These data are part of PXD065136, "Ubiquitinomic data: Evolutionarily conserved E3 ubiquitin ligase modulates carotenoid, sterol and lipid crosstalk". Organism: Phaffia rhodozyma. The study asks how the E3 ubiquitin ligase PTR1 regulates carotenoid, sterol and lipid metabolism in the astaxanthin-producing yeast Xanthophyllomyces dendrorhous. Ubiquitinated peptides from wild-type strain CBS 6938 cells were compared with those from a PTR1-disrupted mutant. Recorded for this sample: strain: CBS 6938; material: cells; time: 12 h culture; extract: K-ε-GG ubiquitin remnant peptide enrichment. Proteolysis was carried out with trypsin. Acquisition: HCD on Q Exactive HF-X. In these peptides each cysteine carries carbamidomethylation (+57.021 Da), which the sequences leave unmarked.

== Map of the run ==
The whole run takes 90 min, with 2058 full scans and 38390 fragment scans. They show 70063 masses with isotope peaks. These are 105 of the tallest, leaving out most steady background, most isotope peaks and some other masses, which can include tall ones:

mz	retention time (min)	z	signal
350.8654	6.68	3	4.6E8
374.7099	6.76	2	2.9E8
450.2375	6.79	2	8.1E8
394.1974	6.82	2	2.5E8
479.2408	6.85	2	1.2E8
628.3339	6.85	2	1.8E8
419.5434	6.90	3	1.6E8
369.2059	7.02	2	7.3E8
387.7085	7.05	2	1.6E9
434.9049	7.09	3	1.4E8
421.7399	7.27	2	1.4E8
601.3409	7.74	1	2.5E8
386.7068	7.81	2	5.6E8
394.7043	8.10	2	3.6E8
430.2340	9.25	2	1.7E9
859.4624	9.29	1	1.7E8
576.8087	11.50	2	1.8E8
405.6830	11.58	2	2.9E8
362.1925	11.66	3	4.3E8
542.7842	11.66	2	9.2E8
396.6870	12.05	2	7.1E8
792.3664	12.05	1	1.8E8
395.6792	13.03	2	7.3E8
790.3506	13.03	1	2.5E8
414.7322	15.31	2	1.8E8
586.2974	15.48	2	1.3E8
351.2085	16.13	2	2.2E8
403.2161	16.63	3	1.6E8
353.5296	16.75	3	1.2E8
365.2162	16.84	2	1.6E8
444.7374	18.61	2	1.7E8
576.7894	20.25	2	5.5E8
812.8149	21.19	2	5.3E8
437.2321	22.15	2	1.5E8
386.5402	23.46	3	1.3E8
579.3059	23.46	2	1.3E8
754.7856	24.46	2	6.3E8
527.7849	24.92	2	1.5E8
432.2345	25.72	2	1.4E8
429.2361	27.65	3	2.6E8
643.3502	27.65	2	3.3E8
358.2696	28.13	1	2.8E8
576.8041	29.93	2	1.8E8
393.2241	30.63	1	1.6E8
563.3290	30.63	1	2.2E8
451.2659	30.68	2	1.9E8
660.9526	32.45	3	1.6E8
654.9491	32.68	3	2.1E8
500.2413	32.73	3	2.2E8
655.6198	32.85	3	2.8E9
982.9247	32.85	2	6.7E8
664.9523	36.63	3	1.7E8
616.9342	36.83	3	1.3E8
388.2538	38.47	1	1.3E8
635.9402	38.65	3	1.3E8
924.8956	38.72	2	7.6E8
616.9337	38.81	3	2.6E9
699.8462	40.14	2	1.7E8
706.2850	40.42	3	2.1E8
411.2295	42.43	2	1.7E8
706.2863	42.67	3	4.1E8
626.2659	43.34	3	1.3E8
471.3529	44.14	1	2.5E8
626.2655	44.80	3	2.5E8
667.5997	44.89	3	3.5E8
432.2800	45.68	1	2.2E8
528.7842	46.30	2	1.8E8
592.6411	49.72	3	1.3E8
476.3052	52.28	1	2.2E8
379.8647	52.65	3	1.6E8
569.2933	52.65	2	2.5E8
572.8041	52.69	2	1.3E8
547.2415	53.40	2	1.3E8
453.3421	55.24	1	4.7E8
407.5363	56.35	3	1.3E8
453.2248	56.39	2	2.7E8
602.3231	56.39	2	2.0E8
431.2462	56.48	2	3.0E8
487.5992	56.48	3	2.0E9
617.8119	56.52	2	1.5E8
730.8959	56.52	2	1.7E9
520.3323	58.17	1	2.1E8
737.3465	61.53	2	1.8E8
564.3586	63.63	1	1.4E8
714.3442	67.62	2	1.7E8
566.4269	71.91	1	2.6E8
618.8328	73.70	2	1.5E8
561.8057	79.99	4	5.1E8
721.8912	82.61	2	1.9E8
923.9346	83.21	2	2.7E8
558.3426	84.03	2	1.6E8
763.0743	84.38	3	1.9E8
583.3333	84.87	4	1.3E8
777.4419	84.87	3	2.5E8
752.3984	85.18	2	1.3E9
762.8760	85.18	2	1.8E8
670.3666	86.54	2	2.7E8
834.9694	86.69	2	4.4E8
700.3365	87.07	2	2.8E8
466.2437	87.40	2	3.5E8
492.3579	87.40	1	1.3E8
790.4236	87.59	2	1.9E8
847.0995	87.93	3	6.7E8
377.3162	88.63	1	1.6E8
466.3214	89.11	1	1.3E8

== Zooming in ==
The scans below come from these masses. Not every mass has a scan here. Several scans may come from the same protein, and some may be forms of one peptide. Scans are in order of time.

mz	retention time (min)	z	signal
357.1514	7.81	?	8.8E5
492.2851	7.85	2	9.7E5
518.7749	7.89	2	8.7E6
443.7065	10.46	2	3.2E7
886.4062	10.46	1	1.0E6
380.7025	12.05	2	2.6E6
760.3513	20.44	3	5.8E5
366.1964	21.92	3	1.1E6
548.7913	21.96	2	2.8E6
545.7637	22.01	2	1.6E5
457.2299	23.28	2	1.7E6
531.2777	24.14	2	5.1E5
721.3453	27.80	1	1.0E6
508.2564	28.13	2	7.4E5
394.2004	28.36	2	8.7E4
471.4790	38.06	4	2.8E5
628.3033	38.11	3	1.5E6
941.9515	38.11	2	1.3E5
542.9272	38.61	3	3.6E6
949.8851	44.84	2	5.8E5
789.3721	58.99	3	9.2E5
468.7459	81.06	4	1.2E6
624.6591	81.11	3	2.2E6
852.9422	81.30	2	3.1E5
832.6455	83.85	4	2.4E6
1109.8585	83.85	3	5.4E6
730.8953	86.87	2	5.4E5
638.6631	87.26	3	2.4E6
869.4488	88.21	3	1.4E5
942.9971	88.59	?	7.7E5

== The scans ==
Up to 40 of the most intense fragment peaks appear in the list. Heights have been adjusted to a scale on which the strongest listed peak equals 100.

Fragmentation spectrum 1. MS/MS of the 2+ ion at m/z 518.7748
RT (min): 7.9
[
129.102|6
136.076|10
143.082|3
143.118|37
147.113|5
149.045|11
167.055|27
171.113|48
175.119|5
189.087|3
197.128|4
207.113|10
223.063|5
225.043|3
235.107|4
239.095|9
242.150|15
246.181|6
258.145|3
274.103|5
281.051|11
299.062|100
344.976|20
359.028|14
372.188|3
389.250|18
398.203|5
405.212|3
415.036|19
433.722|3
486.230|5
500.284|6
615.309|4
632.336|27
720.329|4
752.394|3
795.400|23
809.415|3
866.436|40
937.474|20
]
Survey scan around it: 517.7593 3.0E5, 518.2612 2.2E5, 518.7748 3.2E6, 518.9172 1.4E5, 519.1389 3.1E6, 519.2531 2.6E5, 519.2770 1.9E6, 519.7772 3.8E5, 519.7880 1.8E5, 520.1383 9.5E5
Top hit: VAAYNEK(+114.04)K - almost certain
Source protein: Elongation factor 1 beta delta chain (A0A0F7SY57, Phaffia rhodozyma)
Identified fragments:
[
129.102|6 <y1-H2O>
136.076|10 <Imm-Y>
143.082|3 <internal-AA>
143.118|37 <a2>
147.113|5 <y1>
149.045|11 <?>
167.055|27 <?>
171.113|48 <b2>
175.119|5 <?>
189.087|3 <?>
197.128|4 <?>
207.113|10 <internal-AY-CO>
223.063|5 <?>
225.043|3 <?>
235.107|4 <internal-AY>
239.095|9 <?>
242.150|15 <b3>
246.181|6 <?>
258.145|3 <?>
274.103|5 <?>
281.051|11 <?>
299.062|100 <?>
344.976|20 <?>
359.028|14 <?>
372.188|3 <internal-EK(+114.04)>
389.250|18 <y2>
398.203|5 <y5^2+>
405.212|3 <b4>
415.036|19 <?>
433.722|3 <y6^2+>
486.230|5 <internal-NEK(+114.04)>
500.284|6 <y3-H2O>
615.309|4 <y4-NH3>
632.336|27 <y4>
720.329|4 <?>
752.394|3 <?>
795.400|23 <y5>
809.415|3 <?>
866.436|40 <y6>
937.474|20 <y7>
]

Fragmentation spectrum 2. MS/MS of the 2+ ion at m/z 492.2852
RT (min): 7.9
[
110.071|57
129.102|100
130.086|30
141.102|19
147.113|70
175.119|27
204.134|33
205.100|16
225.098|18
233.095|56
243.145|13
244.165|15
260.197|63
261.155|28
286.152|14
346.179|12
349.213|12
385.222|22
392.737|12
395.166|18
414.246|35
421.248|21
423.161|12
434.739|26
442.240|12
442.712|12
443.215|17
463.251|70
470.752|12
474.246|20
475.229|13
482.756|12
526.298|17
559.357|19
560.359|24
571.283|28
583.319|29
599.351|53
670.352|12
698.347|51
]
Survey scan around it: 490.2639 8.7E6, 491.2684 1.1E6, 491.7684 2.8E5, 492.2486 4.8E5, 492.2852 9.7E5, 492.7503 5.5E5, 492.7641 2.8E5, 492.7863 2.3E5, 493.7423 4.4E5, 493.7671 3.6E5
Top hit: AAK(+114.04)GPAAVGK - almost certain
Source protein: Elongation factor 1 beta delta chain (A0A0F7SY57, Phaffia rhodozyma)
Identified fragments:
[
110.071|57 <?>
129.102|100 <y1-H2O>
130.086|30 <y1-NH3>
141.102|19 <?>
147.113|70 <y1>
175.119|27 <?>
204.134|33 <y2>
205.100|16 <?>
225.098|18 <?>
233.095|56 <?>
243.145|13 <?>
244.165|15 <?>
260.197|63 <?>
261.155|28 <?>
286.152|14 <?>
346.179|12 <?>
349.213|12 <?>
385.222|22 <b3>
392.737|12 <?>
395.166|18 <?>
414.246|35 <a4>
421.248|21 <y8^2+>
423.161|12 <?>
434.739|26 <?>
442.240|12 <b4>
442.712|12 <?>
443.215|17 <?>
463.251|70 <?>
470.752|12 <?>
474.246|20 <?>
475.229|13 <?>
482.756|12 <?>
526.298|17 <?>
559.357|19 <?>
560.359|24 <?>
571.283|28 <?>
583.319|29 <?>
599.351|53 <y7>
670.352|12 <?>
698.347|51 <?>
]

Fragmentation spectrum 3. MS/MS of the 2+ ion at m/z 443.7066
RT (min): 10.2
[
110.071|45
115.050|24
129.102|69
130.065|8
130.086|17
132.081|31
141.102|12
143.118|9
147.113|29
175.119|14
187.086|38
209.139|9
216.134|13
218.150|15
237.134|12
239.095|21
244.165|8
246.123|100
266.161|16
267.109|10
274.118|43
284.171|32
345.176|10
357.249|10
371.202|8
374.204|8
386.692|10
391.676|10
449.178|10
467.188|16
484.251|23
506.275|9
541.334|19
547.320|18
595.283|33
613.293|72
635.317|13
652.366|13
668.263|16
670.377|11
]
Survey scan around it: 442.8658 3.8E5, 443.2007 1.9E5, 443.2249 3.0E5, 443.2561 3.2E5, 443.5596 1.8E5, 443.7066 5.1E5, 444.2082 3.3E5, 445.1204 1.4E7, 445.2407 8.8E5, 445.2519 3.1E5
Top hit: SWEAEHK - almost certain
Source protein: Elongation factor 1 beta delta chain (A0A0F7SY57, Phaffia rhodozyma)
Identified fragments:
[
110.071|45 <Imm-H>
115.050|24 <?>
129.102|69 <y1-H2O>
130.065|8 <?>
130.086|17 <y1-NH3>
132.081|31 <?>
141.102|12 <?>
143.118|9 <?>
147.113|29 <y1>
175.119|14 <?>
187.086|38 <?>
209.139|9 <?>
216.134|13 <?>
218.150|15 <?>
237.134|12 <?>
239.095|21 <?>
244.165|8 <?>
246.123|100 <a2>
266.161|16 <y2-H2O>
267.109|10 <internal-EH>
274.118|43 <b2>
284.171|32 <y2>
345.176|10 <?>
357.249|10 <?>
371.202|8 <?>
374.204|8 <?>
386.692|10 <?>
391.676|10 <y6-NH3^2+>
449.178|10 <?>
467.188|16 <internal-EAEH>
484.251|23 <y4>
506.275|9 <?>
541.334|19 <?>
547.320|18 <?>
595.283|33 <y5-H2O>
613.293|72 <y5>
635.317|13 <?>
652.366|13 <?>
668.263|16 <?>
670.377|11 <?>
]

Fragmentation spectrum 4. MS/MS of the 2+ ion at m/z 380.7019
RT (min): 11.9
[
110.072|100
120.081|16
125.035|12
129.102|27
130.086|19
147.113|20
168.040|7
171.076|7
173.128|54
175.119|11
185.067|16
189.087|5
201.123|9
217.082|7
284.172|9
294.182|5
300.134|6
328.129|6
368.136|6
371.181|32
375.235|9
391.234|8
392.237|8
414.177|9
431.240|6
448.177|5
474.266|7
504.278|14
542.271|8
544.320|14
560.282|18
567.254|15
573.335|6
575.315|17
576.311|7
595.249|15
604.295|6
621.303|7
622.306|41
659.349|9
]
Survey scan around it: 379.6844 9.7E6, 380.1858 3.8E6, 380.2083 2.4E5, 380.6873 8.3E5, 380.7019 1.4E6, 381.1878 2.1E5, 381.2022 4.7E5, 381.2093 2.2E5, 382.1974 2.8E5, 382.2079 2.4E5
Top hit: TDAANLR - highly likely
Source protein: Uncharacterized conserved coiled-coil protein (A0A0F7STG2, Phaffia rhodozyma)
Identified fragments:
[
110.072|100 <?>
120.081|16 <?>
125.035|12 <?>
129.102|27 <?>
130.086|19 <?>
147.113|20 <?>
168.040|7 <?>
171.076|7 <?>
173.128|54 <?>
175.119|11 <y1>
185.067|16 <?>
189.087|5 <a2>
201.123|9 <?>
217.082|7 <b2>
284.172|9 <?>
294.182|5 <?>
300.134|6 <?>
328.129|6 <?>
368.136|6 <?>
371.181|32 <?>
375.235|9 <?>
391.234|8 <?>
392.237|8 <?>
414.177|9 <?>
431.240|6 <?>
448.177|5 <?>
474.266|7 <?>
504.278|14 <?>
542.271|8 <?>
544.320|14 <y5>
560.282|18 <?>
567.254|15 <?>
573.335|6 <?>
575.315|17 <?>
576.311|7 <?>
595.249|15 <?>
604.295|6 <?>
621.303|7 <?>
622.306|41 <?>
659.349|9 <y6>
]

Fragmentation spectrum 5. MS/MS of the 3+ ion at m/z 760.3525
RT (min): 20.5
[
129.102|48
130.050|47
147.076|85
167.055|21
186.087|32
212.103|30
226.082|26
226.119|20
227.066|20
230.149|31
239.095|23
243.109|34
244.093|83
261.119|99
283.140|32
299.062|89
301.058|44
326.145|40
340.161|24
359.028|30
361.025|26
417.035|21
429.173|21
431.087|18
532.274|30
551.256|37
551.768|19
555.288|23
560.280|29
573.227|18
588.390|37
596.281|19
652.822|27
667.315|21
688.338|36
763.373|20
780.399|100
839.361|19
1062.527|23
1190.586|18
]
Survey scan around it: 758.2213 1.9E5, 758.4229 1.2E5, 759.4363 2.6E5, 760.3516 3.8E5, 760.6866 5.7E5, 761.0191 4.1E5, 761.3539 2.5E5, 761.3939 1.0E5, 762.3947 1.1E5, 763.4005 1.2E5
Top hit: TKPNNPGAPGGAGAGGAAGDASGGQNQ - highly likely
Source protein: Uncharacterized conserved coiled-coil protein (A0A0F7STG2, Phaffia rhodozyma)
Identified fragments:
[
129.102|48 <?>
130.050|47 <y1-NH3>
147.076|85 <y1>
167.055|21 <?>
186.087|32 <internal-GQ>
212.103|30 <internal-PN>
226.082|26 <?>
226.119|20 <internal-PGA>
227.066|20 <?>
230.149|31 <b2>
239.095|23 <?>
243.109|34 <y2-H2O>
244.093|83 <y2-NH3>
261.119|99 <y2>
283.140|32 <internal-GAPG>
299.062|89 <?>
301.058|44 <?>
326.145|40 <internal-PNN>
340.161|24 <internal-NPGA>
359.028|30 <?>
361.025|26 <?>
417.035|21 <?>
429.173|21 <y4-NH3>
431.087|18 <?>
532.274|30 <?>
551.256|37 <internal-PNNPGA>
551.768|19 <b13-NH3^2+>
555.288|23 <b5>
560.280|29 <b13^2+>
573.227|18 <y6-NH3>
588.390|37 <?>
596.281|19 <?>
652.822|27 <b16^2+>
667.315|21 <?>
688.338|36 <b17^2+>
763.373|20 <b8-NH3>
780.399|100 <b8>
839.361|19 <?>
1062.527|23 <b12>
1190.586|18 <b14>
]

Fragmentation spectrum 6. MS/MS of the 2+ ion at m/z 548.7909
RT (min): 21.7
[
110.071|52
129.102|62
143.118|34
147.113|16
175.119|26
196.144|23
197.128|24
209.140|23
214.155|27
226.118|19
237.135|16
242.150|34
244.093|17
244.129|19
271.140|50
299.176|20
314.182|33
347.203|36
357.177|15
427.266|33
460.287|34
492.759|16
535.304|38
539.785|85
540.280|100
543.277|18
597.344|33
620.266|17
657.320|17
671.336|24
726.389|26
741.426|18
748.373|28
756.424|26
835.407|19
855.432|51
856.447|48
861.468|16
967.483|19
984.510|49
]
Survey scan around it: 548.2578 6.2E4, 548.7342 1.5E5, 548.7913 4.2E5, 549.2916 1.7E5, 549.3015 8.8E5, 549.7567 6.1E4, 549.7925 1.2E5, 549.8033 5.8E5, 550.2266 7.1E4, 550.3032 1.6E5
Top hit: QLEEHLATR - almost certain
Source protein: Elongation factor 1 beta delta chain (A0A0F7SY57, Phaffia rhodozyma)
Identified fragments:
[
110.071|52 <Imm-H>
129.102|62 <?>
143.118|34 <?>
147.113|16 <?>
175.119|26 <y1>
196.144|23 <?>
197.128|24 <?>
209.140|23 <?>
214.155|27 <a2>
226.118|19 <?>
237.135|16 <?>
242.150|34 <b2>
244.093|17 <?>
244.129|19 <?>
271.140|50 <?>
299.176|20 <y5^2+>
314.182|33 <?>
347.203|36 <y3>
357.177|15 <?>
427.266|33 <?>
460.287|34 <y4>
492.759|16 <?>
535.304|38 <?>
539.785|85 <prec-H2O^2+>
540.280|100 <prec-NH3^2+>
543.277|18 <?>
597.344|33 <y5>
620.266|17 <b5-NH3>
657.320|17 <?>
671.336|24 <?>
726.389|26 <y6>
741.426|18 <?>
748.373|28 <?>
756.424|26 <?>
835.407|19 <?>
855.432|51 <y7>
856.447|48 <?>
861.468|16 <?>
967.483|19 <?>
984.510|49 <?>
]

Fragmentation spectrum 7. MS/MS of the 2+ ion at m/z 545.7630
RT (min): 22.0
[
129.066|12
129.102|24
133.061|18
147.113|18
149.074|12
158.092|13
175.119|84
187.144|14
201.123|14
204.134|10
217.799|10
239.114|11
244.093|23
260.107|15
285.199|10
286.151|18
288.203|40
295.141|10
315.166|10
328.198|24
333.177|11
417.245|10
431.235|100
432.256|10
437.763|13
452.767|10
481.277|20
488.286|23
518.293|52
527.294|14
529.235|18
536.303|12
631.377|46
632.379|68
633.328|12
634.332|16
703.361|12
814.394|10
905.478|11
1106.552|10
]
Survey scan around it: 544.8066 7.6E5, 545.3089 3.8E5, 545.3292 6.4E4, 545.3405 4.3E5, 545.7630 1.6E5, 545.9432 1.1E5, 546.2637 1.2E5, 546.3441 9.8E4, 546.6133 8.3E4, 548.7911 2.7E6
Top hit: MQQAGEDALK - highly likely
Source protein: Eukaryotic translation initiation factor 2b (A0A0F7SET3, Phaffia rhodozyma)
Identified fragments:
[
129.066|12 <?>
129.102|24 <y1-H2O>
133.061|18 <?>
147.113|18 <y1>
149.074|12 <?>
158.092|13 <?>
175.119|84 <?>
187.144|14 <?>
201.123|14 <?>
204.134|10 <?>
217.799|10 <?>
239.114|11 <?>
244.093|23 <?>
260.107|15 <b2>
285.199|10 <?>
286.151|18 <?>
288.203|40 <?>
295.141|10 <?>
315.166|10 <?>
328.198|24 <?>
333.177|11 <?>
417.245|10 <?>
431.235|100 <?>
432.256|10 <?>
437.763|13 <?>
452.767|10 <?>
481.277|20 <?>
488.286|23 <?>
518.293|52 <?>
527.294|14 <?>
529.235|18 <?>
536.303|12 <?>
631.377|46 <?>
632.379|68 <?>
633.328|12 <?>
634.332|16 <?>
703.361|12 <y7>
814.394|10 <y8-NH3>
905.478|11 <?>
1106.552|10 <?>
]

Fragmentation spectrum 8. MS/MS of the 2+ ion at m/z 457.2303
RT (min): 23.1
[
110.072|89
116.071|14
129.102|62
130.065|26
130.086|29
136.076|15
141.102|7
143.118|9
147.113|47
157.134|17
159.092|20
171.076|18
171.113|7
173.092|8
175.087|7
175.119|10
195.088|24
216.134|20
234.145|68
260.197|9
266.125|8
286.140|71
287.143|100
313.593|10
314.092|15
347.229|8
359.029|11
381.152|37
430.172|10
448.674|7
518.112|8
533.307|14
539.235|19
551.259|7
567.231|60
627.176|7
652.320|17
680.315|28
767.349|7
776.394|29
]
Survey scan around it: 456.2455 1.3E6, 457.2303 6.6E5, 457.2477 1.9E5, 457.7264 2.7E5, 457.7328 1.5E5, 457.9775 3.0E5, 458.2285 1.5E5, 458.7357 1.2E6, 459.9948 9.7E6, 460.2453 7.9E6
Top hit: HGADWISK - almost certain
Source protein: Eukaryotic translation initiation factor 2b (A0A0F7SET3, Phaffia rhodozyma)
Identified fragments:
[
110.072|89 <Imm-H>
116.071|14 <?>
129.102|62 <y1-H2O>
130.065|26 <?>
130.086|29 <y1-NH3>
136.076|15 <?>
141.102|7 <?>
143.118|9 <?>
147.113|47 <y1>
157.134|17 <?>
159.092|20 <Imm-W>
171.076|18 <?>
171.113|7 <?>
173.092|8 <?>
175.087|7 <?>
175.119|10 <?>
195.088|24 <b2>
216.134|20 <y2-H2O>
234.145|68 <y2>
260.197|9 <?>
266.125|8 <b3>
286.140|71 <?>
287.143|100 <?>
313.593|10 <?>
314.092|15 <?>
347.229|8 <y3>
359.029|11 <?>
381.152|37 <b4>
430.172|10 <internal-GADW>
448.674|7 <?>
518.112|8 <?>
533.307|14 <y4>
539.235|19 <a5>
551.259|7 <?>
567.231|60 <b5>
627.176|7 <?>
652.320|17 <a6>
680.315|28 <b6>
767.349|7 <b7>
776.394|29 <y7>
]

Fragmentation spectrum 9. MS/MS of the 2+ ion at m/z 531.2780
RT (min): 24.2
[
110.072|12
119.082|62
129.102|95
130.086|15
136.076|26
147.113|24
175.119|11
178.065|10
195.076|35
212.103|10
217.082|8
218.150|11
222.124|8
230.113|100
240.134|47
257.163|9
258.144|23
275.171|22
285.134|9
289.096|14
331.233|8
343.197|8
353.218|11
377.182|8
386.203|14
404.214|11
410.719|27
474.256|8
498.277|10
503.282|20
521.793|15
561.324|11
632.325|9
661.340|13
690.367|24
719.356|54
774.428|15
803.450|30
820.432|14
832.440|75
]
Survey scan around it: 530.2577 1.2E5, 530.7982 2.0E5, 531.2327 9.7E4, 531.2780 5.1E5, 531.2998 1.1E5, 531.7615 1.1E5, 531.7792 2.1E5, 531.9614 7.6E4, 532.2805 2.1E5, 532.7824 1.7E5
Top hit: TQLSEVEQK - almost certain
Source protein: Uncharacterized conserved coiled-coil protein (A0A0F7STG2, Phaffia rhodozyma)
Identified fragments:
[
110.072|12 <?>
119.082|62 <?>
129.102|95 <y1-H2O>
130.086|15 <y1-NH3>
136.076|26 <?>
147.113|24 <y1>
175.119|11 <?>
178.065|10 <?>
195.076|35 <?>
212.103|10 <b2-H2O>
217.082|8 <internal-SE>
218.150|11 <?>
222.124|8 <?>
230.113|100 <b2>
240.134|47 <?>
257.163|9 <y2-H2O>
258.144|23 <y2-NH3>
275.171|22 <y2>
285.134|9 <?>
289.096|14 <?>
331.233|8 <?>
343.197|8 <b3>
353.218|11 <?>
377.182|8 <?>
386.203|14 <y3-H2O>
404.214|11 <y3>
410.719|27 <?>
474.256|8 <?>
498.277|10 <?>
503.282|20 <y4>
521.793|15 <?>
561.324|11 <?>
632.325|9 <y5>
661.340|13 <?>
690.367|24 <?>
719.356|54 <y6>
774.428|15 <?>
803.450|30 <?>
820.432|14 <?>
832.440|75 <y7>
]
Probably mixed in: EKIETELAK (2+), giving 218.15 -> y2, 331.23 -> y3, 561.32 -> y5, 690.37 -> y6, 803.45 -> y7

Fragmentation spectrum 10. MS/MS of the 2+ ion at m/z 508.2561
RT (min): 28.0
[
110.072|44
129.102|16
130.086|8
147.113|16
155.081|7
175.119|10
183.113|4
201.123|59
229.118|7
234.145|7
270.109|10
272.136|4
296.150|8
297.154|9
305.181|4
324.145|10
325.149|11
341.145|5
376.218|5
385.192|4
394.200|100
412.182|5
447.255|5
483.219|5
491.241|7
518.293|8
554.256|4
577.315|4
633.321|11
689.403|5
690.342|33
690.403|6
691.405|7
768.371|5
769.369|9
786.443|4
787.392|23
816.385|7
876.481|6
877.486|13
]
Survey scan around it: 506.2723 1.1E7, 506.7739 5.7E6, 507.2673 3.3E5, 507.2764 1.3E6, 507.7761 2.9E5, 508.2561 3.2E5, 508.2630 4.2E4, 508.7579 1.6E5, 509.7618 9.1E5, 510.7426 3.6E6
Top hit: DLPGDAAAASK - almost certain
Source protein: Elongation factor 1 beta delta chain (A0A0F7SY57, Phaffia rhodozyma)
Identified fragments:
[
110.072|44 <?>
129.102|16 <y1-H2O>
130.086|8 <y1-NH3>
147.113|16 <y1>
155.081|7 <internal-PG>
175.119|10 <?>
183.113|4 <?>
201.123|59 <a2>
229.118|7 <b2>
234.145|7 <y2>
270.109|10 <internal-PGD>
272.136|4 <?>
296.150|8 <?>
297.154|9 <?>
305.181|4 <y3>
324.145|10 <?>
325.149|11 <?>
341.145|5 <internal-PGDA>
376.218|5 <y4>
385.192|4 <y9-H2O^2+>
394.200|100 <y9^2+>
412.182|5 <internal-PGDAA>
447.255|5 <y5>
483.219|5 <internal-PGDAAA>
491.241|7 <?>
518.293|8 <y6>
554.256|4 <?>
577.315|4 <?>
633.321|11 <y7>
689.403|5 <?>
690.342|33 <y8>
690.403|6 <?>
691.405|7 <?>
768.371|5 <?>
769.369|9 <?>
786.443|4 <?>
787.392|23 <y9>
816.385|7 <?>
876.481|6 <?>
877.486|13 <?>
]

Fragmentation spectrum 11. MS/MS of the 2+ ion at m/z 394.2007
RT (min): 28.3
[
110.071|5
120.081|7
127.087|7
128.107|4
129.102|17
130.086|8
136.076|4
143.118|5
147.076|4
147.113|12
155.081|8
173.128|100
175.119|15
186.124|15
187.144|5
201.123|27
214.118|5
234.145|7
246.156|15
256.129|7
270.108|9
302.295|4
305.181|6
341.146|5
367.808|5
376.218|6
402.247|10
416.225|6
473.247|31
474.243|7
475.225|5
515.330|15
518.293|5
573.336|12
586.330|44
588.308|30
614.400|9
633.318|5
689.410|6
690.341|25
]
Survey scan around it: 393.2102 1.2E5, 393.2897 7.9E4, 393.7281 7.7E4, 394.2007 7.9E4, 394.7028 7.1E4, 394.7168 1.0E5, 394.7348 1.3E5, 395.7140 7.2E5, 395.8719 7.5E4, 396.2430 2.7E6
Compared with scan 10, this peptide measures about 228.11 Da lighter. Recurring here: scan 10's y1, y2, y3, y4, y6, y7 and y8.
Top hit: PGDAAAASK - almost certain
Source protein: Elongation factor 1 beta delta chain (A0A0F7SY57, Phaffia rhodozyma)
Identified fragments:
[
110.071|5 <?>
120.081|7 <?>
127.087|7 <a2>
128.107|4 <?>
129.102|17 <y1-H2O>
130.086|8 <y1-NH3>
136.076|4 <?>
143.118|5 <?>
147.076|4 <?>
147.113|12 <y1>
155.081|8 <b2>
173.128|100 <?>
175.119|15 <?>
186.124|15 <?>
187.144|5 <?>
201.123|27 <?>
214.118|5 <?>
234.145|7 <y2>
246.156|15 <?>
256.129|7 <?>
270.108|9 <b3>
302.295|4 <?>
305.181|6 <y3>
341.146|5 <b4>
367.808|5 <?>
376.218|6 <y4>
402.247|10 <?>
416.225|6 <?>
473.247|31 <?>
474.243|7 <?>
475.225|5 <?>
515.330|15 <?>
518.293|5 <y6>
573.336|12 <?>
586.330|44 <?>
588.308|30 <?>
614.400|9 <?>
633.318|5 <y7>
689.410|6 <?>
690.341|25 <y8>
]

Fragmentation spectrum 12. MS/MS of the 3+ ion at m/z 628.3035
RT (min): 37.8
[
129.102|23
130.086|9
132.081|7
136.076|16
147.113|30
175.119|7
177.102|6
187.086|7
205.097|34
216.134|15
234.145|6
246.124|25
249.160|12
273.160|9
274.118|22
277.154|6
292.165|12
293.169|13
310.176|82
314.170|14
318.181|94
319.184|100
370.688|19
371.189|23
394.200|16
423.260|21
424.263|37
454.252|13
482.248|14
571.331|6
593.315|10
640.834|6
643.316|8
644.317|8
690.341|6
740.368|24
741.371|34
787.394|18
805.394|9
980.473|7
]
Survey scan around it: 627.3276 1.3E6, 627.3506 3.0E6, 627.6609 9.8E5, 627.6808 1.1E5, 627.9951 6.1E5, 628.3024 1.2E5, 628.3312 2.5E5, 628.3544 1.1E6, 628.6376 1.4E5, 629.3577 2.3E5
Compared with scan 10, the neutral mass is about 867.39 Da heavier. The peaks in common include that scan's y1, y2, y8, y9 and y9^2+.
Top hit: SWEAEHKDLPGDAAAASK - highly likely
Source protein: Elongation factor 1 beta delta chain (A0A0F7SY57, Phaffia rhodozyma)
Identified fragments:
[
129.102|23 <y1-H2O>
130.086|9 <y1-NH3>
132.081|7 <?>
136.076|16 <?>
147.113|30 <y1>
175.119|7 <?>
177.102|6 <?>
187.086|7 <?>
205.097|34 <?>
216.134|15 <y2-H2O>
234.145|6 <y2>
246.124|25 <a2>
249.160|12 <?>
273.160|9 <?>
274.118|22 <b2>
277.154|6 <?>
292.165|12 <?>
293.169|13 <?>
310.176|82 <?>
314.170|14 <?>
318.181|94 <?>
319.184|100 <?>
370.688|19 <?>
371.189|23 <?>
394.200|16 <y9^2+>
423.260|21 <?>
424.263|37 <?>
454.252|13 <?>
482.248|14 <?>
571.331|6 <?>
593.315|10 <?>
640.834|6 <y13^2+>
643.316|8 <?>
644.317|8 <?>
690.341|6 <y8>
740.368|24 <?>
741.371|34 <?>
787.394|18 <y9>
805.394|9 <y16^2+>
980.473|7 <?>
]

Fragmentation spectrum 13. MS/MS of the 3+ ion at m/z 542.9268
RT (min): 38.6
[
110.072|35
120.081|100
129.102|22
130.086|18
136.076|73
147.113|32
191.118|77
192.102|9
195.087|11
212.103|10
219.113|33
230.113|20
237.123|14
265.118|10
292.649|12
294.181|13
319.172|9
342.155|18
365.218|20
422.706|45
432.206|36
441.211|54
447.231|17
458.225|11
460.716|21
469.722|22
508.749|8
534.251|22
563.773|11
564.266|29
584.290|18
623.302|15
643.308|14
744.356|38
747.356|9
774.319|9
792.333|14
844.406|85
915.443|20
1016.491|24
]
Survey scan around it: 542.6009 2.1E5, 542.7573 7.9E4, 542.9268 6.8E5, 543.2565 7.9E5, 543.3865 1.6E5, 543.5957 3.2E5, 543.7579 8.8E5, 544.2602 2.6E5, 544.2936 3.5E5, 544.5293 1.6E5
Top hit: AFYTQTAPYHQGSR - almost certain
Source protein: Eukaryotic translation initiation factor 2b (A0A0F7SET3, Phaffia rhodozyma)
Identified fragments:
[
110.072|35 <Imm-H>
120.081|100 <Imm-F>
129.102|22 <?>
130.086|18 <?>
136.076|73 <Imm-Y>
147.113|32 <?>
191.118|77 <a2>
192.102|9 <?>
195.087|11 <?>
212.103|10 <internal-TQ-H2O>
219.113|33 <b2>
230.113|20 <internal-TQ>
237.123|14 <internal-YT-CO>
265.118|10 <internal-YT>
292.649|12 <y5^2+>
294.181|13 <?>
319.172|9 <y3>
342.155|18 <?>
365.218|20 <?>
422.706|45 <y7^2+>
432.206|36 <?>
441.211|54 <?>
447.231|17 <y4>
458.225|11 <y8^2+>
460.716|21 <?>
469.722|22 <?>
508.749|8 <y9^2+>
534.251|22 <?>
563.773|11 <y10-H2O^2+>
564.266|29 <y10-NH3^2+>
584.290|18 <y5>
623.302|15 <y11^2+>
643.308|14 <?>
744.356|38 <?>
747.356|9 <y6>
774.319|9 <?>
792.333|14 <?>
844.406|85 <y7>
915.443|20 <y8>
1016.491|24 <y9>
]

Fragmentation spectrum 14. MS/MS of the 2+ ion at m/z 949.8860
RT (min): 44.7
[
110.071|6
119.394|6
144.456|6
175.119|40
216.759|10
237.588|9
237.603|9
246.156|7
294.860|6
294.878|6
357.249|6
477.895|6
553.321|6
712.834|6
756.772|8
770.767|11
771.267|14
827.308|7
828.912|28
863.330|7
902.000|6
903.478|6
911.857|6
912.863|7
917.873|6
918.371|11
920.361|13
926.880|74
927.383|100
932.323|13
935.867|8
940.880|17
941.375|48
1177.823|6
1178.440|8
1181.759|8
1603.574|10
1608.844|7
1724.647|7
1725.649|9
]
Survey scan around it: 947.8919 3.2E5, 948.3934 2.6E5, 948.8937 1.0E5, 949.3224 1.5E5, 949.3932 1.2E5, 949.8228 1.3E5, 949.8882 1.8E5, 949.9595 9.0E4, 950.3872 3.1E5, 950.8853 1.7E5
Top hit: none found

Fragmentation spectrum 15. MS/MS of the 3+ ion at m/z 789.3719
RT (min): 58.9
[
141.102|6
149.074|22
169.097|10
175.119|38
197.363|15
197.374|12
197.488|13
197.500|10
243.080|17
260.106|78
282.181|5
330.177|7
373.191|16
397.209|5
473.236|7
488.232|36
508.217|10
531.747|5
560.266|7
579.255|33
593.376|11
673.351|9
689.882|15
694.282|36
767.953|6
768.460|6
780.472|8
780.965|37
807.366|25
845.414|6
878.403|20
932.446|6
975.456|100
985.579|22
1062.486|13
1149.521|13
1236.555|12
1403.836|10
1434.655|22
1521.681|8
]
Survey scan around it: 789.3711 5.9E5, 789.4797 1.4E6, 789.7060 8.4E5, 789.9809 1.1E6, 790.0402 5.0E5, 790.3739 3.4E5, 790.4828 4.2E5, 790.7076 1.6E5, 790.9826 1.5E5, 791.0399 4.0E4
Top hit: MQLTEK(+114.04)SPTSSSPALDASMDR - almost certain
Source protein: Permease of the major facilitator superfamily (A0A0F7SFB0, Phaffia rhodozyma)
Identified fragments:
[
141.102|6 <internal-PA-CO>
149.074|22 <?>
169.097|10 <internal-PA>
175.119|38 <y1>
197.363|15 <?>
197.374|12 <?>
197.488|13 <?>
197.500|10 <?>
243.080|17 <b2-NH3>
260.106|78 <b2>
282.181|5 <internal-PAL>
330.177|7 <internal-K(+114.04)S>
373.191|16 <b3>
397.209|5 <internal-PALD>
473.236|7 <internal-TEK(+114.04)>
488.232|36 <y9^2+>
508.217|10 <y4>
531.747|5 <y10^2+>
560.266|7 <internal-TEK(+114.04)S>
579.255|33 <y5>
593.376|11 <?>
673.351|9 <?>
689.882|15 <?>
694.282|36 <y6>
767.953|6 <?>
768.460|6 <?>
780.472|8 <?>
780.965|37 <?>
807.366|25 <y7>
845.414|6 <b6>
878.403|20 <y8>
932.446|6 <b7>
975.456|100 <y9>
985.579|22 <?>
1062.486|13 <y10>
1149.521|13 <y11>
1236.555|12 <y12>
1403.836|10 <?>
1434.655|22 <y14>
1521.681|8 <y15>
]

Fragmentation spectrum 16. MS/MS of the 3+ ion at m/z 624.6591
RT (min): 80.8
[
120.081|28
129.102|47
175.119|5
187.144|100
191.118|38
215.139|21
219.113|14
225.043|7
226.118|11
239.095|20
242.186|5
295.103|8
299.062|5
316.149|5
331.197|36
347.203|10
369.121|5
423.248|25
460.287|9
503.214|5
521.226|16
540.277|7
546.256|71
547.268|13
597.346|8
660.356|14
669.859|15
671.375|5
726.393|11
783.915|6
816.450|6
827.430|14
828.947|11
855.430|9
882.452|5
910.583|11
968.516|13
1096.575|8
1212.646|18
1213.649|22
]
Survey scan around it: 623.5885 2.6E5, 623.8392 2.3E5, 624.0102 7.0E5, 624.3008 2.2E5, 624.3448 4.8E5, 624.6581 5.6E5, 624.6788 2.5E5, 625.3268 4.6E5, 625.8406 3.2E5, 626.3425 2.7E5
Compared with scan 6, the neutral mass is about 775.39 Da heavier. Recurring here: scan 6's y1, y3, y4, y5, y6 and y7.
Top hit: AFSDIK(+114.04)QLEEHLATR - almost certain
Source protein: Elongation factor 1 beta delta chain (A0A0F7SY57, Phaffia rhodozyma)
Identified fragments:
[
120.081|28 <Imm-F>
129.102|47 <?>
175.119|5 <y1>
187.144|100 <?>
191.118|38 <a2>
215.139|21 <?>
219.113|14 <b2>
225.043|7 <?>
226.118|11 <?>
239.095|20 <?>
242.186|5 <?>
295.103|8 <?>
299.062|5 <?>
316.149|5 <internal-SDI>
331.197|36 <?>
347.203|10 <y3>
369.121|5 <?>
423.248|25 <?>
460.287|9 <y4>
503.214|5 <?>
521.226|16 <?>
540.277|7 <y9-NH3^2+>
546.256|71 <?>
547.268|13 <?>
597.346|8 <y5>
660.356|14 <?>
669.859|15 <y10^2+>
671.375|5 <?>
726.393|11 <y6>
783.915|6 <y12^2+>
816.450|6 <?>
827.430|14 <y13^2+>
828.947|11 <?>
855.430|9 <y7>
882.452|5 <?>
910.583|11 <?>
968.516|13 <y8>
1096.575|8 <y9>
1212.646|18 <?>
1213.649|22 <?>
]

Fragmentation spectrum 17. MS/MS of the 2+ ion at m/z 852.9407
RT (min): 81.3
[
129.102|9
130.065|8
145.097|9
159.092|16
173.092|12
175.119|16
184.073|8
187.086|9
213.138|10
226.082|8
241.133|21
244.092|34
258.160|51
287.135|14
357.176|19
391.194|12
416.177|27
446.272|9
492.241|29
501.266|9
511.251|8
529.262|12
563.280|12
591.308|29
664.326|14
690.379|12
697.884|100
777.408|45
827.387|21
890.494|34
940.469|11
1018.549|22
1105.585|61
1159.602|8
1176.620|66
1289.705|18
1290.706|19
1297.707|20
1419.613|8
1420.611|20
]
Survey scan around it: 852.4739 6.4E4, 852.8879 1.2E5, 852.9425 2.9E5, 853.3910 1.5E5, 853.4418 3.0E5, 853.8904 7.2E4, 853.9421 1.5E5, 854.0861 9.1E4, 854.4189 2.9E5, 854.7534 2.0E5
Top hit: TANELASQLSVVTSER - almost certain
Source protein: Uncharacterized conserved coiled-coil protein (A0A0F7STG2, Phaffia rhodozyma)
Identified fragments:
[
129.102|9 <?>
130.065|8 <?>
145.097|9 <a2>
159.092|16 <?>
173.092|12 <b2>
175.119|16 <y1>
184.073|8 <?>
187.086|9 <?>
213.138|10 <?>
226.082|8 <internal-NE-H2O>
241.133|21 <?>
244.092|34 <internal-NE>
258.160|51 <?>
287.135|14 <b3>
357.176|19 <internal-NEL>
391.194|12 <y3>
416.177|27 <b4>
446.272|9 <?>
492.241|29 <y4>
501.266|9 <y9-NH3^2+>
511.251|8 <b5-H2O>
529.262|12 <b5>
563.280|12 <?>
591.308|29 <y5>
664.326|14 <?>
690.379|12 <y6>
697.884|100 <?>
777.408|45 <y7>
827.387|21 <?>
890.494|34 <y8>
940.469|11 <?>
1018.549|22 <y9>
1105.585|61 <y10>
1159.602|8 <y11-NH3>
1176.620|66 <y11>
1289.705|18 <y12>
1290.706|19 <y12 isotope>
1297.707|20 <?>
1419.613|8 <?>
1420.611|20 <?>
]
Probably mixed in: WVGDCFIYTTSNNK (2+), giving 563.28 -> y5, 664.33 -> y6, 827.39 -> y7, 940.47 -> y8, 1419.61 -> y12

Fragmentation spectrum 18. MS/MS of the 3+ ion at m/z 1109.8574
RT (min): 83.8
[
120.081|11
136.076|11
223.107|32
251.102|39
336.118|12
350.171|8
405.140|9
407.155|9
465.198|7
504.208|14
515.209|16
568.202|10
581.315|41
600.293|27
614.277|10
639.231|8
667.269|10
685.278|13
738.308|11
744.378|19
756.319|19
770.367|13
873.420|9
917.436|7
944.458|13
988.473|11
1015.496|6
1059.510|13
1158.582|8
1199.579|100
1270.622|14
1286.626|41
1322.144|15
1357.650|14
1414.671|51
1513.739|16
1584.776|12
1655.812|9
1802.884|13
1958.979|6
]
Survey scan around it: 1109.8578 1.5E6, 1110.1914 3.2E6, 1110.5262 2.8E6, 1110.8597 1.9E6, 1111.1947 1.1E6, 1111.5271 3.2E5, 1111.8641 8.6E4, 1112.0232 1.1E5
Top hit: SYVDGYAPSQSDVGVFAAVGSAPSAAEYPHTAR - almost certain
Source protein: Elongation factor 1 beta delta chain (A0A0F7SY57, Phaffia rhodozyma)
Identified fragments:
[
120.081|11 <Imm-F>
136.076|11 <Imm-Y>
223.107|32 <a2>
251.102|39 <b2>
336.118|12 <internal-DGY>
350.171|8 <b3>
405.140|9 <?>
407.155|9 <internal-DGYA>
465.198|7 <b4>
504.208|14 <b5-H2O>
515.209|16 <internal-PSQSD>
568.202|10 <?>
581.315|41 <y5>
600.293|27 <y11^2+>
614.277|10 <internal-PSQSDV>
639.231|8 <?>
667.269|10 <b6-H2O>
685.278|13 <b6>
738.308|11 <b7-H2O>
744.378|19 <y6>
756.319|19 <b7>
770.367|13 <?>
873.420|9 <y7>
917.436|7 <?>
944.458|13 <y8>
988.473|11 <?>
1015.496|6 <y9>
1059.510|13 <?>
1158.582|8 <?>
1199.579|100 <y11>
1270.622|14 <y12>
1286.626|41 <y26^2+>
1322.144|15 <y27^2+>
1357.650|14 <y13>
1414.671|51 <y14>
1513.739|16 <y15>
1584.776|12 <y16>
1655.812|9 <y17>
1802.884|13 <y18>
1958.979|6 <y20>
]

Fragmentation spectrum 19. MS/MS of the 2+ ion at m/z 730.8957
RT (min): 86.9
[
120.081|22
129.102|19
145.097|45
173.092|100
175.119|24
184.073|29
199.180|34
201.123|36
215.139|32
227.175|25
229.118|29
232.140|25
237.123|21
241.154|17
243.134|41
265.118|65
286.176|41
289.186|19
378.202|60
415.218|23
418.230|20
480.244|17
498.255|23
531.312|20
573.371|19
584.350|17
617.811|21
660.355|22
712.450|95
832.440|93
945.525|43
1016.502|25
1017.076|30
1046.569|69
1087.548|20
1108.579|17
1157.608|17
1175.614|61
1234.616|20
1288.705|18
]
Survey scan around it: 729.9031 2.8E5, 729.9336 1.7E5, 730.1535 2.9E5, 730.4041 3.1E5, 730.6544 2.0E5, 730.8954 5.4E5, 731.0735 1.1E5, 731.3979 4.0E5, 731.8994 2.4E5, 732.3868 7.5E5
Top hit: TAIETLTAELEAAK - almost certain
Source protein: Uncharacterized conserved coiled-coil protein (A0A0F7STG2, Phaffia rhodozyma)
Identified fragments:
[
120.081|22 <?>
129.102|19 <y1-H2O>
145.097|45 <a2>
173.092|100 <b2>
175.119|24 <?>
184.073|29 <?>
199.180|34 <?>
201.123|36 <y2-NH3>
215.139|32 <internal-TL>
227.175|25 <?>
229.118|29 <?>
232.140|25 <?>
237.123|21 <?>
241.154|17 <?>
243.134|41 <internal-IE>
265.118|65 <?>
286.176|41 <b3>
289.186|19 <y3>
378.202|60 <?>
415.218|23 <b4>
418.230|20 <y4>
480.244|17 <?>
498.255|23 <b5-H2O>
531.312|20 <y5>
573.371|19 <?>
584.350|17 <?>
617.811|21 <?>
660.355|22 <y6>
712.450|95 <?>
832.440|93 <y8>
945.525|43 <y9>
1016.502|25 <?>
1017.076|30 <?>
1046.569|69 <y10>
1087.548|20 <?>
1108.579|17 <?>
1157.608|17 <y11-H2O>
1175.614|61 <y11>
1234.616|20 <?>
1288.705|18 <y12>
]

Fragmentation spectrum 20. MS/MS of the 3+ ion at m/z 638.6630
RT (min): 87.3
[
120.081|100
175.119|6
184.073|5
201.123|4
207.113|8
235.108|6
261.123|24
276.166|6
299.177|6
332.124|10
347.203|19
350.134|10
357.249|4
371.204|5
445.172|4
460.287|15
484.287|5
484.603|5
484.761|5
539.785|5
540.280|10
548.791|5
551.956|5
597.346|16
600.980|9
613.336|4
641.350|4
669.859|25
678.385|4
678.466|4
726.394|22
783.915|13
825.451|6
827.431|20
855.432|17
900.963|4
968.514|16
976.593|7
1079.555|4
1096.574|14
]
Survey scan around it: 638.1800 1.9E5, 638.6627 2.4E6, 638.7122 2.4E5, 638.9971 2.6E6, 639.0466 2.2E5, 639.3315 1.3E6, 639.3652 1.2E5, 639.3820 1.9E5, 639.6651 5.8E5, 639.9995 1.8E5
Against scan 16, this peptide measures about 42.01 Da heavier. Recurring here: scan 16's y5, y6, y7, y8, y9, y10^2+, y12^2+ and y13^2+. Shifted by that mass: that scan's b2 to 261.12.
Top hit: (+42.01)-AFSDIK(+114.04)QLEEHLATR - almost certain
Source protein: Elongation factor 1 beta delta chain (A0A0F7SY57, Phaffia rhodozyma)
Identified fragments:
[
120.081|100 <Imm-F>
175.119|6 <y1>
184.073|5 <?>
201.123|4 <?>
207.113|8 <internal-FS-CO>
235.108|6 <internal-FS>
261.123|24 <b2>
276.166|6 <y2>
299.177|6 <y5^2+>
332.124|10 <internal-FSD-H2O>
347.203|19 <y3>
350.134|10 <internal-FSD>
357.249|4 <?>
371.204|5 <internal-K(+114.04)Q>
445.172|4 <b4-H2O>
460.287|15 <y4>
484.287|5 <internal-IK(+114.04)Q>
484.603|5 <?>
484.761|5 <y8^2+>
539.785|5 <y9-H2O^2+>
540.280|10 <y9-NH3^2+>
548.791|5 <y9^2+>
551.956|5 <y13^3+>
597.346|16 <y5>
600.980|9 <y14^3+>
613.336|4 <?>
641.350|4 <?>
669.859|25 <y10^2+>
678.385|4 <?>
678.466|4 <?>
726.394|22 <y6>
783.915|13 <y12^2+>
825.451|6 <?>
827.431|20 <y13^2+>
855.432|17 <y7>
900.963|4 <y14^2+>
968.514|16 <y8>
976.593|7 <?>
1079.555|4 <y9-NH3>
1096.574|14 <y9>
]

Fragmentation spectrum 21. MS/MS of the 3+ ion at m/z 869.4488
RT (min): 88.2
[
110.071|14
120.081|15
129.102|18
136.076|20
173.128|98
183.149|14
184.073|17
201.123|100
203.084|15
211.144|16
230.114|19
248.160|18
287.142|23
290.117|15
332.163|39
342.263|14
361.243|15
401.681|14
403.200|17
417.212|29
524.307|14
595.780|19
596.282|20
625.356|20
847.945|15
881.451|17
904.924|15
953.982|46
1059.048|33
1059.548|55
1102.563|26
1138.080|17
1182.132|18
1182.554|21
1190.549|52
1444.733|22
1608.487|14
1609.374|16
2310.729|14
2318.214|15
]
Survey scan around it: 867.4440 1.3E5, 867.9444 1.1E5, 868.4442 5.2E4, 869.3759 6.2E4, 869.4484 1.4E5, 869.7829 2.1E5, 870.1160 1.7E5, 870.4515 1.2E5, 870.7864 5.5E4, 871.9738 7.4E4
Top hit: SLMASPLPDHLTDQQSFLTYLTK - highly likely
Source protein: Eukaryotic translation initiation factor 2b (A0A0F7SET3, Phaffia rhodozyma)
Identified fragments:
[
110.071|14 <Imm-H>
120.081|15 <Imm-F>
129.102|18 <y1-H2O>
136.076|20 <Imm-Y>
173.128|98 <a2>
183.149|14 <internal-PL-CO>
184.073|17 <?>
201.123|100 <b2>
203.084|15 <internal-MA>
211.144|16 <internal-PL>
230.114|19 <?>
248.160|18 <y2>
287.142|23 <?>
290.117|15 <internal-MAS>
332.163|39 <b3>
342.263|14 <?>
361.243|15 <y3>
401.681|14 <?>
403.200|17 <b4>
417.212|29 <?>
524.307|14 <y4>
595.780|19 <?>
596.282|20 <?>
625.356|20 <y5>
847.945|15 <y14^2+>
881.451|17 <?>
904.924|15 <?>
953.982|46 <y16^2+>
1059.048|33 <y18^2+>
1059.548|55 <y18^2+ isotope>
1102.563|26 <y19^2+>
1138.080|17 <y20^2+>
1182.132|18 <?>
1182.554|21 <?>
1190.549|52 <?>
1444.733|22 <y12>
1608.487|14 <?>
1609.374|16 <?>
2310.729|14 <?>
2318.214|15 <?>
]

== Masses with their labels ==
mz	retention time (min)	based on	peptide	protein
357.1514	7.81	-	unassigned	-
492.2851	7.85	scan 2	AAK(+114.04)GPAAVGK	Elongation factor 1 beta delta chain (A0A0F7SY57)
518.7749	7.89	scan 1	VAAYNEK(+114.04)K	Elongation factor 1 beta delta chain (A0A0F7SY57)
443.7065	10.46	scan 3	SWEAEHK	Elongation factor 1 beta delta chain (A0A0F7SY57)
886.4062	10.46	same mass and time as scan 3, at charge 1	SWEAEHK	Elongation factor 1 beta delta chain (A0A0F7SY57)
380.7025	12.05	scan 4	TDAANLR	Uncharacterized conserved coiled-coil protein (A0A0F7STG2)
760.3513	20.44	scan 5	TKPNNPGAPGGAGAGGAAGDASGGQNQ	Uncharacterized conserved coiled-coil protein (A0A0F7STG2)
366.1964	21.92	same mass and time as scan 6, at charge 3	QLEEHLATR	Elongation factor 1 beta delta chain (A0A0F7SY57)
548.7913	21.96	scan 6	QLEEHLATR	Elongation factor 1 beta delta chain (A0A0F7SY57)
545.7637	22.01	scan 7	MQQAGEDALK	Eukaryotic translation initiation factor 2b (A0A0F7SET3)
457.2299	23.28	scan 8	HGADWISK	Eukaryotic translation initiation factor 2b (A0A0F7SET3)
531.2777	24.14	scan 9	TQLSEVEQK	Uncharacterized conserved coiled-coil protein (A0A0F7STG2)
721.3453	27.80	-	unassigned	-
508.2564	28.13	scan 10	DLPGDAAAASK	Elongation factor 1 beta delta chain (A0A0F7SY57)
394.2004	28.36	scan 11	PGDAAAASK	Elongation factor 1 beta delta chain (A0A0F7SY57)
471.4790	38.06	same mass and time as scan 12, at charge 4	SWEAEHKDLPGDAAAASK	Elongation factor 1 beta delta chain (A0A0F7SY57)
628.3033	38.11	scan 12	SWEAEHKDLPGDAAAASK	Elongation factor 1 beta delta chain (A0A0F7SY57)
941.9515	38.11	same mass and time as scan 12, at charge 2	SWEAEHKDLPGDAAAASK	Elongation factor 1 beta delta chain (A0A0F7SY57)
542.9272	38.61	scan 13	AFYTQTAPYHQGSR	Eukaryotic translation initiation factor 2b (A0A0F7SET3)
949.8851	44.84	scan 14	unassigned	-
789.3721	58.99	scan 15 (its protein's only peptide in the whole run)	MQLTEK(+114.04)SPTSSSPALDASMDR	Permease of the major facilitator superfamily (A0A0F7SFB0) (rests on one peptide)
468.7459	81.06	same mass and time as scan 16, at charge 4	AFSDIK(+114.04)QLEEHLATR	Elongation factor 1 beta delta chain (A0A0F7SY57)
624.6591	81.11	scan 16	AFSDIK(+114.04)QLEEHLATR	Elongation factor 1 beta delta chain (A0A0F7SY57)
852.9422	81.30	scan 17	TANELASQLSVVTSER	Uncharacterized conserved coiled-coil protein (A0A0F7STG2)
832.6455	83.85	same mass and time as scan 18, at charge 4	SYVDGYAPSQSDVGVFAAVGSAPSAAEYPHTAR	Elongation factor 1 beta delta chain (A0A0F7SY57)
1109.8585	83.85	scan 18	SYVDGYAPSQSDVGVFAAVGSAPSAAEYPHTAR	Elongation factor 1 beta delta chain (A0A0F7SY57)
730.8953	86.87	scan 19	TAIETLTAELEAAK	Uncharacterized conserved coiled-coil protein (A0A0F7STG2)
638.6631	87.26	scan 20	(+42.01)-AFSDIK(+114.04)QLEEHLATR	Elongation factor 1 beta delta chain (A0A0F7SY57)
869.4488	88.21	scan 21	SLMASPLPDHLTDQQSFLTYLTK	Eukaryotic translation initiation factor 2b (A0A0F7SET3)
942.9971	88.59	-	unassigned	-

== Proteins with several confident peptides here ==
- Scans 1, 2, 3, 6, 10, 11, 12, 16, 18 and 20: 9 peptides of Elongation factor 1 beta delta chain (A0A0F7SY57, Phaffia rhodozyma). These scans cover residues 2-49, 56-73 and 116-133 of its 218 residues.
- Scans 4, 5, 9, 17 and 19: 5 peptides of Uncharacterized conserved coiled-coil protein (A0A0F7STG2, Phaffia rhodozyma). These scans cover residues 488-503, 810-816, 909-922, 988-996 and 1527-1553 of its 1553 residues.
- Scans 7, 8, 13 and 21: 4 peptides of Eukaryotic translation initiation factor 2b (A0A0F7SET3, Phaffia rhodozyma). These scans cover residues 78-100, 122-131, 164-171 and 214-227 of its 405 residues.